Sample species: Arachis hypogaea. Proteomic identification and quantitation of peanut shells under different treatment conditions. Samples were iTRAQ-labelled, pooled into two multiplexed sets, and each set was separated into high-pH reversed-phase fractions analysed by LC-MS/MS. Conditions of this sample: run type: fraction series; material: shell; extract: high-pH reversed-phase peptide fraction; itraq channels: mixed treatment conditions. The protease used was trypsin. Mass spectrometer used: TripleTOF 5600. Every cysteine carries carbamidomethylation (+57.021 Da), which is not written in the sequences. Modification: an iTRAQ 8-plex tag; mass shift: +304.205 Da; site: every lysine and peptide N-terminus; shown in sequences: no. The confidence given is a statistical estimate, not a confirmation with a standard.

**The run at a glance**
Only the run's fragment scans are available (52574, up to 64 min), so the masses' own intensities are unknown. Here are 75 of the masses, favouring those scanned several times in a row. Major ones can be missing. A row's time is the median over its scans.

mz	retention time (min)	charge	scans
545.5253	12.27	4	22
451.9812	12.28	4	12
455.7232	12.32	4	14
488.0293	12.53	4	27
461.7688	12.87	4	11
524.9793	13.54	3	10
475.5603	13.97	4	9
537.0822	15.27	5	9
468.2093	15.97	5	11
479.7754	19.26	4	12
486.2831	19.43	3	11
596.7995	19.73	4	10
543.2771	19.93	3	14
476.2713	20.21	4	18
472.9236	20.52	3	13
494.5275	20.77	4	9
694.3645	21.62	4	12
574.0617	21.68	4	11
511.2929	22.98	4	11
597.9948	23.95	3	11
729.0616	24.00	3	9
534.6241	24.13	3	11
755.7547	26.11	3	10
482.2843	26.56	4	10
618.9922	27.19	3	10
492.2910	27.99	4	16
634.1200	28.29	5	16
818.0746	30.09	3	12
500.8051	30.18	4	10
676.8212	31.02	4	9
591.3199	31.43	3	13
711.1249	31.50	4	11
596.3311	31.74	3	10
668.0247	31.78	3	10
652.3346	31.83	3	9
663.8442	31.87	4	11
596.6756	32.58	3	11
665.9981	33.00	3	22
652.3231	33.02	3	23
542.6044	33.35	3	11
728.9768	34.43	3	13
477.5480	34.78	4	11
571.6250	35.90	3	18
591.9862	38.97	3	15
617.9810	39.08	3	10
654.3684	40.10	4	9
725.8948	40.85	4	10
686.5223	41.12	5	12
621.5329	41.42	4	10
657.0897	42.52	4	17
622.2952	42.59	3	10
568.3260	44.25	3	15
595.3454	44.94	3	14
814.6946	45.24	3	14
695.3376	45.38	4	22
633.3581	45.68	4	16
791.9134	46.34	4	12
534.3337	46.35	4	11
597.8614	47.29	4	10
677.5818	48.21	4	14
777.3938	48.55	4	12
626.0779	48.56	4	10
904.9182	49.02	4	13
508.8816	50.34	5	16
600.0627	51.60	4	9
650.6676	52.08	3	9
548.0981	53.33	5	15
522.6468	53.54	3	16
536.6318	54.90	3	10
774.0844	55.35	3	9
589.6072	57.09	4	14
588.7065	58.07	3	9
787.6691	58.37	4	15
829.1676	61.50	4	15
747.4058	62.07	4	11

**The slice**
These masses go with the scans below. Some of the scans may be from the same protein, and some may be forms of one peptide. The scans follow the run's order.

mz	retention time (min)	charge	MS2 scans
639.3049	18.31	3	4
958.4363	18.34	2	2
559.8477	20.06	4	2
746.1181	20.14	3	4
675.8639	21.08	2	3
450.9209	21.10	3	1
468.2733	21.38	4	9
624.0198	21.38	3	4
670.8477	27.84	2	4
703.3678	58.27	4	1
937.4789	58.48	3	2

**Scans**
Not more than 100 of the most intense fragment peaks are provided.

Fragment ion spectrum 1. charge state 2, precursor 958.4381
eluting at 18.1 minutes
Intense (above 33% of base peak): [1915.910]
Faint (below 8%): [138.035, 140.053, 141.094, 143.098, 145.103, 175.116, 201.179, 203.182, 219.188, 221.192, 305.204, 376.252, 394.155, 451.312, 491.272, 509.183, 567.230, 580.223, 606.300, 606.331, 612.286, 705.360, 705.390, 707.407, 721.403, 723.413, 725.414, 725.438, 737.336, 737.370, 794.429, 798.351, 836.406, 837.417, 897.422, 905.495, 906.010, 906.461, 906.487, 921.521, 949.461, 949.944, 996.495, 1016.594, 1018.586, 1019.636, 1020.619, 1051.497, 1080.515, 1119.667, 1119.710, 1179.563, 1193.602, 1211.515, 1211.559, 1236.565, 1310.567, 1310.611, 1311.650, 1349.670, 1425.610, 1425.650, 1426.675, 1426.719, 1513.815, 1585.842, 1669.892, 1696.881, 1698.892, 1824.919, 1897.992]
Suggested sequence: ADDVCSQVGLCTMR
Reliability: 99%
Fragment matches: y1 = 175.116, b1 = 376.252, b2 = 491.272, y4 = 567.230, b3 = 606.300, b4 = 705.360, y6 = 737.336, y7 = 836.406, p-H2O++ = 949.461, p-NH3++ = 949.944, y9 = 1051.497, b7 = 1080.515, b8 = 1179.563, y10 = 1211.515, b9 = 1236.565, y11 = 1310.611, b10 = 1349.670, y12 = 1425.610

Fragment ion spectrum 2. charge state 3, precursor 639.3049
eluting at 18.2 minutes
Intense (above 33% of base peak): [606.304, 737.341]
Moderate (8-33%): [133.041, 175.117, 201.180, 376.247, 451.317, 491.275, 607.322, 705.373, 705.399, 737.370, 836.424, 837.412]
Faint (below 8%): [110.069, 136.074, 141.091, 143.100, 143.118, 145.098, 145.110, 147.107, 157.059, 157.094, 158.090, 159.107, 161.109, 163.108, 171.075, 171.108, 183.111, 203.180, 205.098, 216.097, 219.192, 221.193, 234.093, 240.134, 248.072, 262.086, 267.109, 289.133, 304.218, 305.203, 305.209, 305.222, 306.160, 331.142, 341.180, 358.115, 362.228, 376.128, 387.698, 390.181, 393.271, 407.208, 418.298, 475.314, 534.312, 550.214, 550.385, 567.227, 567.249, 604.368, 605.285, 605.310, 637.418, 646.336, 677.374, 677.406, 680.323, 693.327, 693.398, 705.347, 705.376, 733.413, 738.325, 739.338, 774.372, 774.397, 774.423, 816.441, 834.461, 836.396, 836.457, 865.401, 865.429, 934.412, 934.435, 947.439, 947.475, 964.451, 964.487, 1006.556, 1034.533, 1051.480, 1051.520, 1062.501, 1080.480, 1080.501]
Same neutral mass as scan 1, in a different charge state and at about the same time. Recurring here: that scan's b3, b4, b7, y1, y4, y6, y7 and y9.
Suggested sequence: ADDVCSQVGLCTMR
Reliability: 99%
Fragment matches: y1-NH3 = 158.090, y1 = 175.117, int SQ = 216.097, int CT-CO = 234.093, int CS = 248.072, int CT = 262.086, y2-NH3 = 289.133, y2 = 306.160, int GLC = 331.142, int CSQ = 376.128, b1 = 376.247, y3-NH3 = 390.181, y3 = 407.208, b2 = 491.275, y4-NH3 = 550.214, y4 = 567.227, b3 = 606.304, a4 = 677.374, y5 = 680.323, b4 = 705.373, y6 = 737.341, y7 = 836.424, a5 = 837.412, b5 = 865.401, b6-H2O = 934.435, y8-NH3 = 947.439, y8 = 964.487, y9 = 1051.520, b7-H2O = 1062.501, b7 = 1080.501

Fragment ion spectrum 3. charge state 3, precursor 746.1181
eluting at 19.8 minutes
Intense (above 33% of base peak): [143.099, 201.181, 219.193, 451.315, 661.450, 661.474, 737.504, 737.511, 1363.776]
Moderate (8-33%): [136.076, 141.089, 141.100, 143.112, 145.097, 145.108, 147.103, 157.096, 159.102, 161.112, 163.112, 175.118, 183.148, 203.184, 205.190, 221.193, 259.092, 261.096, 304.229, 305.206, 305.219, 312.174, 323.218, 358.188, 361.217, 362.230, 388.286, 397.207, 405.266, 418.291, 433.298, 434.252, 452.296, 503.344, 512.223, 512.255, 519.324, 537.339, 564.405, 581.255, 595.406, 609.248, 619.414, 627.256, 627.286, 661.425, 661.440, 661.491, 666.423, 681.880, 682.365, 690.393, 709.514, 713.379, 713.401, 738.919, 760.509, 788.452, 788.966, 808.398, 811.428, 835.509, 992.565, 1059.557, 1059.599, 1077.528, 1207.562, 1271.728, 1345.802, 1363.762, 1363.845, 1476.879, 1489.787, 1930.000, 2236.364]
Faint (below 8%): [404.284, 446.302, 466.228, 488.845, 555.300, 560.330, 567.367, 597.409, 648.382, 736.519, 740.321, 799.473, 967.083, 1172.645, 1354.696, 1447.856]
Suggested sequence: KPGIEDDIVPLK
Reliability: 99%
Fragment matches: int PGIE = 397.207, b3++ = 446.302, y1 = 451.315, y2 = 564.405, b5++ = 567.367, int PGIEDD = 627.256, y3 = 661.450, a1 = 709.514, b1 = 737.511, b8++ = 738.919, y4 = 760.509, b9++ = 788.452, y9 = 1345.802, b7 = 1363.762, b8 = 1476.879, p = 2236.364

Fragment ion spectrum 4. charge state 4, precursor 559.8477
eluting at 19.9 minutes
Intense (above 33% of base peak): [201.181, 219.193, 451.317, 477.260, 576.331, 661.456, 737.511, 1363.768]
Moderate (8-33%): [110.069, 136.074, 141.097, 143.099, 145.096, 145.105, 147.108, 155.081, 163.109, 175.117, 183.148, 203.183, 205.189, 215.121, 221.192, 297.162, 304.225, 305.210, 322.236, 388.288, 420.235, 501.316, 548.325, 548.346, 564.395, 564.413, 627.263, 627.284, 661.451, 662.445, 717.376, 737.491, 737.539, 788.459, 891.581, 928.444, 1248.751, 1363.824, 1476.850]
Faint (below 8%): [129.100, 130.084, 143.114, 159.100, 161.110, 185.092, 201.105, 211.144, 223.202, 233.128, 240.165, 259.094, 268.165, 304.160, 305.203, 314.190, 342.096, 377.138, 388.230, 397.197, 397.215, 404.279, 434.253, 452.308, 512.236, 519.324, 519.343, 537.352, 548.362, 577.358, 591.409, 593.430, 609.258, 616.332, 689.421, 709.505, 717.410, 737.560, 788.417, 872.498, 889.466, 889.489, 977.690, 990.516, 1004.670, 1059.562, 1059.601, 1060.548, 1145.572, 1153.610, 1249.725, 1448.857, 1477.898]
Same neutral mass as scan 3, at another charge and at about the same time. Shared peaks include scan 3's b1, b7, b8, b9++, y1, y2 and y3.
Suggested sequence: KPGIEDDIVPLK
Reliability: 99%
Fragment matches: int PGI = 268.165, intact tag = 305.210, y1 = 451.317, int PGIED = 512.236, y2 = 564.395, int PGIEDD = 627.263, y3 = 661.456, a1 = 709.505, b1 = 737.511, b9++ = 788.459, b3 = 891.581, b4 = 1004.670, b6 = 1248.751, b7 = 1363.768, a8 = 1448.857, b8 = 1476.850

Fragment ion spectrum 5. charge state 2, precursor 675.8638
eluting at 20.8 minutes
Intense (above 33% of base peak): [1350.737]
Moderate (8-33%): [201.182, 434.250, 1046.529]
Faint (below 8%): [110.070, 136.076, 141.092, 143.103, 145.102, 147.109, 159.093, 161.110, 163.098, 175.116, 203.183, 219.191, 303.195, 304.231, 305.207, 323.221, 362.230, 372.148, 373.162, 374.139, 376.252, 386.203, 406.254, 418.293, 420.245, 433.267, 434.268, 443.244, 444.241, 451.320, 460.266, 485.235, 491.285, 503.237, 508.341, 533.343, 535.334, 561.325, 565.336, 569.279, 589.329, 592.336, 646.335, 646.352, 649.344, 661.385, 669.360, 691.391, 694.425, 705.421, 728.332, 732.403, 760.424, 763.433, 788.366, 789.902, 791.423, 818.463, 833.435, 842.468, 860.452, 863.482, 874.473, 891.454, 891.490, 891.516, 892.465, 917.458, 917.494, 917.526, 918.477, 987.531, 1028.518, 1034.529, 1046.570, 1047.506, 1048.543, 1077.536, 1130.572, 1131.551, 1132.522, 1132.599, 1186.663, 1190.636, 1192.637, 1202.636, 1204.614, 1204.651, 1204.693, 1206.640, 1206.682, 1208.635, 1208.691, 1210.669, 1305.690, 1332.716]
Suggested sequence: EGTIGEWVR
Reliability: 90%
Fragment matches: imm. W = 159.093, y1 = 175.116, a1 = 406.254, b1 = 434.250, y3-NH3 = 443.244, y3 = 460.266, b2 = 491.285, b3 = 592.336, y5 = 646.335, b4 = 705.421, y7-H2O = 842.468, y7 = 860.452, y8 = 917.494, b7 = 1077.536, p = 1350.737

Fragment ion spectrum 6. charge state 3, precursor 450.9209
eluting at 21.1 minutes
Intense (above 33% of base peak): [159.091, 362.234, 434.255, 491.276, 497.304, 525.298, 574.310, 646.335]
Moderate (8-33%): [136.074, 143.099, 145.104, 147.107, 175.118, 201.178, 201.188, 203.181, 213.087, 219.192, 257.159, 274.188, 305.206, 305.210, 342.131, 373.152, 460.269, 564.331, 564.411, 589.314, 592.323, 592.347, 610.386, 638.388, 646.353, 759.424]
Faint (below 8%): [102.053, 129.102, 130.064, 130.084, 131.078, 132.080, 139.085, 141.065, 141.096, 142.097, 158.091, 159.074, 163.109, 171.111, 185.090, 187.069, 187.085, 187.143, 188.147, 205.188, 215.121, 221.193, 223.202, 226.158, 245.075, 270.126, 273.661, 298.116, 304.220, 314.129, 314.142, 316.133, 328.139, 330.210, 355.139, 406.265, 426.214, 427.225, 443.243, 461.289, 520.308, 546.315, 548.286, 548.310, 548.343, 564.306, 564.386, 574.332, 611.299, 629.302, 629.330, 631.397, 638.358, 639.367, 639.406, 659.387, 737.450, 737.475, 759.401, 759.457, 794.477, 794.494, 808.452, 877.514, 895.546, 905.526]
The same neutral mass as scan 5, at another charge and at about the same time. Recurring here: that scan's b1, b2, b3, y1, y3 and y5.
Suggested sequence: EGTIGEWVR
Reliability: 99%
Fragment matches: y1-NH3 = 158.091, imm. W = 159.091, y1 = 175.118, y2-NH3 = 257.159, y2 = 274.188, int GEW-H2O = 355.139, int GEW = 373.152, a1 = 406.265, b1 = 434.255, y3-NH3 = 443.243, y3 = 460.269, b2 = 491.276, a3 = 564.331, b3-H2O = 574.310, y4 = 589.314, b3 = 592.323, y5-NH3 = 629.302, y5 = 646.335, y6 = 759.424

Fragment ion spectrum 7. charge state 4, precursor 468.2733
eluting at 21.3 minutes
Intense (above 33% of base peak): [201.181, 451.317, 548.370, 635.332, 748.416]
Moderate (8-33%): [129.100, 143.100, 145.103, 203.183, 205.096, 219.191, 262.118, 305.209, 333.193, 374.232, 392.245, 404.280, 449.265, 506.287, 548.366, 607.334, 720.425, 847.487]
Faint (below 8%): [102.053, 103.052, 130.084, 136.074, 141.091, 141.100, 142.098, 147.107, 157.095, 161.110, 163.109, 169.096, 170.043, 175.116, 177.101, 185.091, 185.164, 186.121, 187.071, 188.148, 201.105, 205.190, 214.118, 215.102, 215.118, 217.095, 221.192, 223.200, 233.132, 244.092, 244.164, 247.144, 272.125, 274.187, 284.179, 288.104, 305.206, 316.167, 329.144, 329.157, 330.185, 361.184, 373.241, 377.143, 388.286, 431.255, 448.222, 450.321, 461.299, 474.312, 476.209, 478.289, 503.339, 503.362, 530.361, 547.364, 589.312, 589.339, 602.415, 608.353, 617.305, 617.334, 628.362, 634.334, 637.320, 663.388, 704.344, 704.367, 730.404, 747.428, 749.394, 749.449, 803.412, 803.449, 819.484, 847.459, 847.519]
Suggested sequence: SGGELVFGGVDPK
Reliability: 99%
Fragment matches: int GV-CO = 129.100, int GV = 157.095, int FG-CO = 177.101, int GE = 187.071, int FG = 205.096, int GGV = 214.118, int VD = 215.102, int GGE = 244.092, int VF = 247.144, int FGG = 262.118, int GVD = 272.125, int GGVD = 329.144, int VFGG = 361.184, b1 = 392.245, b2-H2O = 431.255, b2 = 449.265, y1 = 451.317, a3 = 478.289, b3 = 506.287, y2-H2O = 530.361, y2 = 548.370, a4 = 607.334, b4 = 635.332, y3 = 663.388, b5-H2O = 730.404, b5 = 748.416, y5 = 819.484, b6 = 847.487

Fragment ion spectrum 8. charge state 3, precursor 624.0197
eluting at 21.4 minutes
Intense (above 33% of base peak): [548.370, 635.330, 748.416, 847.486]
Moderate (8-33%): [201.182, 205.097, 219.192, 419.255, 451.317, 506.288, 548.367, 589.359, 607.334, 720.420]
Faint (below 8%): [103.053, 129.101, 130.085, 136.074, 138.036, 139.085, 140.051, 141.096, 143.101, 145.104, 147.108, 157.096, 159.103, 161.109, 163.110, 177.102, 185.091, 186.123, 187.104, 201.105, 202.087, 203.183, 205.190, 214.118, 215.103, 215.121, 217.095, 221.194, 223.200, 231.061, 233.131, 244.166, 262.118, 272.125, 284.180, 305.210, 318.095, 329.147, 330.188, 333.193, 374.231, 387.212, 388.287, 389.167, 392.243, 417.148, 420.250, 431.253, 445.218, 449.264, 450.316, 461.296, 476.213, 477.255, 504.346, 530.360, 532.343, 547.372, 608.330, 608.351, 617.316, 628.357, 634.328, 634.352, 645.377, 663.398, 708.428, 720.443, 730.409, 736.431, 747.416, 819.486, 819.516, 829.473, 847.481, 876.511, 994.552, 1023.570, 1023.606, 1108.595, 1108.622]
The same neutral mass as scan 7, at another charge and at about the same time. Recurring here: that scan's b3, b4, b5, b6, y1, y2, y3 and y5.
Suggested sequence: SGGELVFGGVDPK
Reliability: 99%
Fragment matches: int GV-CO = 129.101, int GV = 157.096, int FG-CO = 177.102, int FG = 205.097, int GGV = 214.118, int VD = 215.103, int FGG = 262.118, int GVD = 272.125, intact tag = 305.210, int GGVD = 329.147, b1 = 392.243, b2-H2O = 431.253, b2 = 449.264, y1 = 451.317, b3 = 506.288, y2-H2O = 530.360, y2 = 548.370, a4 = 607.334, b4-H2O = 617.316, b4 = 635.330, y3 = 663.398, a5 = 720.420, b5-H2O = 730.409, b5 = 748.416, y5 = 819.486, b6-H2O = 829.473, b6 = 847.481, y6 = 876.511, b7 = 994.552, y7 = 1023.570, b9 = 1108.595

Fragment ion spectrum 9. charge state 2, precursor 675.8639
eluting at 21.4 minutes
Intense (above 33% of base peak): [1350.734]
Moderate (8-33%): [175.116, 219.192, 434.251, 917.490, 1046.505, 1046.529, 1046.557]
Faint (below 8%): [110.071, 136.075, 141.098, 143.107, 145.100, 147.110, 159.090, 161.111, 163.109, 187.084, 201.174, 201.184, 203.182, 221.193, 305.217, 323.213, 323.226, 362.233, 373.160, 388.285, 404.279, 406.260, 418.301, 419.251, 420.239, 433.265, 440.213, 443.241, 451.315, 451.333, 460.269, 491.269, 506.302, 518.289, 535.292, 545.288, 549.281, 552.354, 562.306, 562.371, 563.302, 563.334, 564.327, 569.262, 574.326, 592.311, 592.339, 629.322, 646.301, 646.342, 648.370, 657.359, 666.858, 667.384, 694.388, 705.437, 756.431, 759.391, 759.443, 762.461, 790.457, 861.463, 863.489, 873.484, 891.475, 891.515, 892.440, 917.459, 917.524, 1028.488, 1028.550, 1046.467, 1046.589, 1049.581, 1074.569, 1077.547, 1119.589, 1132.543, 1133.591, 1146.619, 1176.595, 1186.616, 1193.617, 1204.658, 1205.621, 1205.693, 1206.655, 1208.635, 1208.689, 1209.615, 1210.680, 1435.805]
The same precursor as scan 5. Shared peaks include scan 5's b1, b7, y1, y3, y5 and y8.
Suggested sequence: EGTIGEWVR
Reliability: 98%
Fragment matches: imm. W = 159.090, y1 = 175.116, a1 = 406.260, b1 = 434.251, y3-NH3 = 443.241, y3 = 460.269, b2 = 491.269, a3 = 564.327, y5 = 646.342, p-H2O++ = 666.858, b6 = 891.475, y8 = 917.490, b7 = 1077.547, p = 1350.734

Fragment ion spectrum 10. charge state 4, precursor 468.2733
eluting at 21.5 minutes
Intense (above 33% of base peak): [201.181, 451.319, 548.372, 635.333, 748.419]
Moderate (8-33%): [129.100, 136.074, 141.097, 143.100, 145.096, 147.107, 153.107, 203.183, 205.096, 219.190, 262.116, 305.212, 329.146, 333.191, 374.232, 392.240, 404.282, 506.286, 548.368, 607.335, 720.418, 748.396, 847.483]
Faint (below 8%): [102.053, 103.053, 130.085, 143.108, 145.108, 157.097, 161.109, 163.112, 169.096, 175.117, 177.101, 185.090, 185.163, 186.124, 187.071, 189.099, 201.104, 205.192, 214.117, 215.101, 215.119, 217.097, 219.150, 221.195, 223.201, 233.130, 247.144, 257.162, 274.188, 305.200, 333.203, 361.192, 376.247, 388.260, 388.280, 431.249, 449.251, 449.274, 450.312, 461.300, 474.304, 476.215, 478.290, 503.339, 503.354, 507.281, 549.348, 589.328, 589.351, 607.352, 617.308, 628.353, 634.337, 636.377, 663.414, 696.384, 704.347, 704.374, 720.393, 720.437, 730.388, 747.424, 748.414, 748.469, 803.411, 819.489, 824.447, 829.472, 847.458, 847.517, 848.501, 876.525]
Same precursor as scan 7 and at about the same time. The peaks in common include scan 7's b2, b3, b4, b5, b6, y1, y2 and y5.
Suggested sequence: SGGELVFGGVDPK
Reliability: 99%
Fragment matches: int GGV = 214.117, int FGG = 262.116, intact tag = 305.212, int GGVD = 329.146, b1 = 392.240, b2-H2O = 431.249, b2 = 449.274, y1 = 451.319, a3 = 478.290, b3 = 506.286, y2 = 548.372, a4 = 607.335, b4 = 635.333, a5 = 720.418, b5 = 748.414, y5 = 819.489, b6-H2O = 829.472, b6 = 847.483

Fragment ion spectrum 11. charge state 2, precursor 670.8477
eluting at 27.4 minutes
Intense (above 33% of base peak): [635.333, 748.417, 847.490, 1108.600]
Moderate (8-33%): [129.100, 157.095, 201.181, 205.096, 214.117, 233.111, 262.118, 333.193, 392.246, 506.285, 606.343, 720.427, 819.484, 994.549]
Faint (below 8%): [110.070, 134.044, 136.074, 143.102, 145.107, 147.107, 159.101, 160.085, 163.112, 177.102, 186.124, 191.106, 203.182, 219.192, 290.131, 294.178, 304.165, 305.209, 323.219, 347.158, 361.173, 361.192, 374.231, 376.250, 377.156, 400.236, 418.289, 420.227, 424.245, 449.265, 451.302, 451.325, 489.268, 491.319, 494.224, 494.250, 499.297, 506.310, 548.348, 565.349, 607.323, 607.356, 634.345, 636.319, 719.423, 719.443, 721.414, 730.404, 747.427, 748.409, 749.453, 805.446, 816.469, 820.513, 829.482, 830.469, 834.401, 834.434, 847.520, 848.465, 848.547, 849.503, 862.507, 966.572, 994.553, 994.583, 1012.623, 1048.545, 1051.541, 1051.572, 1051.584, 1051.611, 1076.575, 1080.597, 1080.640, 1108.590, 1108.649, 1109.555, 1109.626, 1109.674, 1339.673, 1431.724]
Against scan 8, this peptide measures about 529.36 Da lighter. The peaks in common include scan 8's b1, b2, b3, b4, b5, b6, b7 and b9. Shifted by that mass: that scan's y3 to 134.044 (y1 here), y5 to 290.131 (y3 here), y6 to 347.158 (y4 here), y7 to 494.224 (y5 here).
Suggested sequence: SGGELVFGGVD
Reliability: 99%
Fragment matches: y1 = 134.044, int FG-CO = 177.102, int FG = 205.096, int GGV = 214.117, y2 = 233.111, int FGG = 262.118, y3 = 290.131, int VFG = 304.165, y4 = 347.158, b1 = 392.246, b2 = 449.265, int ELVF = 489.268, y5 = 494.224, b3 = 506.285, b4 = 635.333, b5-H2O = 730.404, b5 = 748.417, a6 = 819.484, b6-H2O = 829.482, b6 = 847.490, b7 = 994.549, b8 = 1051.572, a9 = 1080.597, b9 = 1108.590

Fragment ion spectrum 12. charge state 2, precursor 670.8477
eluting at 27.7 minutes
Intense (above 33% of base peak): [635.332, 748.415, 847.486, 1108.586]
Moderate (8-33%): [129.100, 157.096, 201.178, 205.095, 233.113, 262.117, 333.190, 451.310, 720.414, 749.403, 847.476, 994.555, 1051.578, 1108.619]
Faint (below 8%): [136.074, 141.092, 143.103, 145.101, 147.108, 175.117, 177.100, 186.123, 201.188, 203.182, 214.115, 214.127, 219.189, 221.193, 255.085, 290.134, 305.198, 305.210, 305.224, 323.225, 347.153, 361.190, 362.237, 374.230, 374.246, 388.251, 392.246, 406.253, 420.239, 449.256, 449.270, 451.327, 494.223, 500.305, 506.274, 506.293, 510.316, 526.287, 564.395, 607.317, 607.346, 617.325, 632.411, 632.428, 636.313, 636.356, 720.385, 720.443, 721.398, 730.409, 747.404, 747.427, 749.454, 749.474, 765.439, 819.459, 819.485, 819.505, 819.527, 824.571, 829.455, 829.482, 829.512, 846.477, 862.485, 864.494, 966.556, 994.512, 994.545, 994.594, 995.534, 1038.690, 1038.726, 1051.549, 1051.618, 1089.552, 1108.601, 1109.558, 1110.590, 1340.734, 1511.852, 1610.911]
The same precursor as scan 11 and at about the same time. Shared peaks include scan 11's b6, b7, b8, b9, y2, y3, y4 and y5.
Suggested sequence: SGGELVFGGVD
Reliability: 99%
Fragment matches: y2 = 233.113, int FGG = 262.117, y3 = 290.134, y4 = 347.153, int VFGG = 361.190, b1 = 392.246, b2 = 449.270, y5 = 494.223, b3 = 506.293, b4-H2O = 617.325, b4 = 635.332, b5-H2O = 730.409, b5 = 748.415, a6 = 819.485, b6-H2O = 829.482, b6 = 847.486, a7 = 966.556, b7 = 994.555, b8 = 1051.578, b9 = 1108.601

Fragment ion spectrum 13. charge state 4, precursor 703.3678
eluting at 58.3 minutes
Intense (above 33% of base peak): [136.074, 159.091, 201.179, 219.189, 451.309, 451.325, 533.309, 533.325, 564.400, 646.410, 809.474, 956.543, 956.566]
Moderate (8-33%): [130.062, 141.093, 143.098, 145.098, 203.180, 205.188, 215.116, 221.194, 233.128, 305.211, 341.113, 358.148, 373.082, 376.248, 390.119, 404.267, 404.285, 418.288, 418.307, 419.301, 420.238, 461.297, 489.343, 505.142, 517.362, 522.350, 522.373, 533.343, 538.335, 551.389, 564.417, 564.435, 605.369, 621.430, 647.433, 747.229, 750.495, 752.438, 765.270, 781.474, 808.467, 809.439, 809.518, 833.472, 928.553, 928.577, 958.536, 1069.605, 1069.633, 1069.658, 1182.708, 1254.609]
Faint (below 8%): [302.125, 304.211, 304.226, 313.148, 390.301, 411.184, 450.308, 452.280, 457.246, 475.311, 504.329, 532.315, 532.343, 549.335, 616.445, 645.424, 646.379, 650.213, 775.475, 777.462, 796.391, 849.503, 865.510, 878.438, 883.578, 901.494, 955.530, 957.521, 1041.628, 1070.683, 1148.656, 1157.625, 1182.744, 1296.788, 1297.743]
Suggested sequence: IDLYFILNPYCNDDWLK
Reliability: 99%
Fragment matches: imm. Y = 136.074, imm. W = 159.091, intact tag = 305.211, a1 = 390.301, y1 = 451.325, b2 = 533.325, y2 = 564.400, b3 = 646.410, y3 = 750.495, a4 = 781.474, b4 = 809.474, y4 = 865.510, a5 = 928.553, b5 = 956.543, a6 = 1041.628, b6 = 1069.633, b7 = 1182.708, y7 = 1254.609

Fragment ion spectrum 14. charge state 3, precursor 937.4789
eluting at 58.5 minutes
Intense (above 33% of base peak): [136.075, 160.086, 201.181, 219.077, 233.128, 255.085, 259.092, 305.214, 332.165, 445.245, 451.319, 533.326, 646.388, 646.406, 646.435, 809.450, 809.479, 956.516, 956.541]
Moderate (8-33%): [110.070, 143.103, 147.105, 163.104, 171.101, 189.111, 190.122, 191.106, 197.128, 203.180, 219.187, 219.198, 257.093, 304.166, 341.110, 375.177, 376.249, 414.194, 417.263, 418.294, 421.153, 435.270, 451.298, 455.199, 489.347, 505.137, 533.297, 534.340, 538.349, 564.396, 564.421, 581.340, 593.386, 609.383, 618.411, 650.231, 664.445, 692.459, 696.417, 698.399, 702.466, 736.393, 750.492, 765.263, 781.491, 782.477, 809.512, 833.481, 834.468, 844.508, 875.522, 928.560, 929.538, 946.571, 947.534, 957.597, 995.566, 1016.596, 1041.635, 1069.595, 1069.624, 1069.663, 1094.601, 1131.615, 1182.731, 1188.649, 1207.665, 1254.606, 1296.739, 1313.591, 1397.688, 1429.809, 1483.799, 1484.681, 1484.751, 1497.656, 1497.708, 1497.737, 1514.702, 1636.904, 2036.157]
The same neutral mass as scan 13, at another charge and at about the same time. Recurring here: that scan's b4, b5, b6, b7, y1, y2, y3 and y7.
Suggested sequence: IDLYFILNPYCNDDWLK
Reliability: 99%
Fragment matches: imm. Y = 136.075, intact tag = 305.214, b1 = 418.294, int PYC = 421.153, y1 = 451.319, int CNDD = 505.137, b2 = 533.326, y2 = 564.396, a3 = 618.411, b3 = 646.406, y3 = 750.492, b4 = 809.479, b5 = 956.541, a6 = 1041.635, b6 = 1069.624, b7 = 1182.731, y7 = 1254.606, b8 = 1296.739, y9-NH3 = 1497.708, y9 = 1514.702

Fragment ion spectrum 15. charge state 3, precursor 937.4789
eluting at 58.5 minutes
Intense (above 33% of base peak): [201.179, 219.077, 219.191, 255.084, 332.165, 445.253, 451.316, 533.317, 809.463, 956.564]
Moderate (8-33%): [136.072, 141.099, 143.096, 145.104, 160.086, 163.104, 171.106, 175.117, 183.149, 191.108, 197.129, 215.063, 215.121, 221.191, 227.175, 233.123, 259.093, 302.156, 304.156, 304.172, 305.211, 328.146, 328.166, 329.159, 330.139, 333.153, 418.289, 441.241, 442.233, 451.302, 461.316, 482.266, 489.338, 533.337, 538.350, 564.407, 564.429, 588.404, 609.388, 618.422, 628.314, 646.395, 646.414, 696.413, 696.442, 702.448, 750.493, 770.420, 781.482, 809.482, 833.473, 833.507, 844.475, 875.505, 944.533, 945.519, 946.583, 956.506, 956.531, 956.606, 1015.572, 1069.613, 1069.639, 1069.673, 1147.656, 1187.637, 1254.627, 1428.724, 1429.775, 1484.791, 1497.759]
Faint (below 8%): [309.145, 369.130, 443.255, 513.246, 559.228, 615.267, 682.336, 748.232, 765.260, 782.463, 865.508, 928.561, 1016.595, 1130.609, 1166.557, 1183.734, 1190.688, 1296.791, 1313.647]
The same precursor as scan 14 and at about the same time. Shared peaks include scan 14's b3, b4, b5, b6, y1, y2, y3 and y7.
Suggested sequence: IDLYFILNPYCNDDWLK
Reliability: 99%
Fragment matches: intact tag = 305.211, b1 = 418.289, y1 = 451.316, y5-NH3++ = 482.266, b2 = 533.317, y2 = 564.407, a3 = 618.422, b3 = 646.414, y3 = 750.493, b4 = 809.463, y4 = 865.508, b5 = 956.531, b6 = 1069.613, y7 = 1254.627

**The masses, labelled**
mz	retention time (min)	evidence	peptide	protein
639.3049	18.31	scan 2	ADDVCSQVGLCTMR	Aspartic proteinase (A0A444XJA2)
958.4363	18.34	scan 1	ADDVCSQVGLCTMR	Aspartic proteinase (A0A444XJA2)
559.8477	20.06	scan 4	KPGIEDDIVPLK	Aspartic proteinase (A0A444XJA2)
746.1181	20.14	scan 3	KPGIEDDIVPLK	Aspartic proteinase (A0A444XJA2)
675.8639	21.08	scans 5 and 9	EGTIGEWVR	Serine carboxypeptidase-like (A0A445EBW9)
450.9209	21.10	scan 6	EGTIGEWVR	Serine carboxypeptidase-like (A0A445EBW9)
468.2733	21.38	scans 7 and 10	SGGELVFGGVDPK	Aspartic proteinase (A0A444XJA2)
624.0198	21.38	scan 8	SGGELVFGGVDPK	Aspartic proteinase (A0A444XJA2)
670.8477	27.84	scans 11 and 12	SGGELVFGGVD	Aspartic proteinase (A0A444XJA2)
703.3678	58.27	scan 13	IDLYFILNPYCNDDWLK	Serine carboxypeptidase-like (A0A445EBW9)
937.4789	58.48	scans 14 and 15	IDLYFILNPYCNDDWLK	Serine carboxypeptidase-like (A0A445EBW9)

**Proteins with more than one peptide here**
- Scans 1, 2, 3, 4, 7, 8, 10, 11 and 12: 4 peptides of Aspartic proteinase (Ahy_B09g096232, A0A444XJA2). These scans cover residues 68-79, 236-248 and 342-355 of its 528 residues.
- Scans 5, 6, 9, 13, 14 and 15: 2 peptides of Serine carboxypeptidase-like (Ahy_A02g007117, A0A445EBW9). These scans cover residues 285-301 and 355-363 of its 474 residues.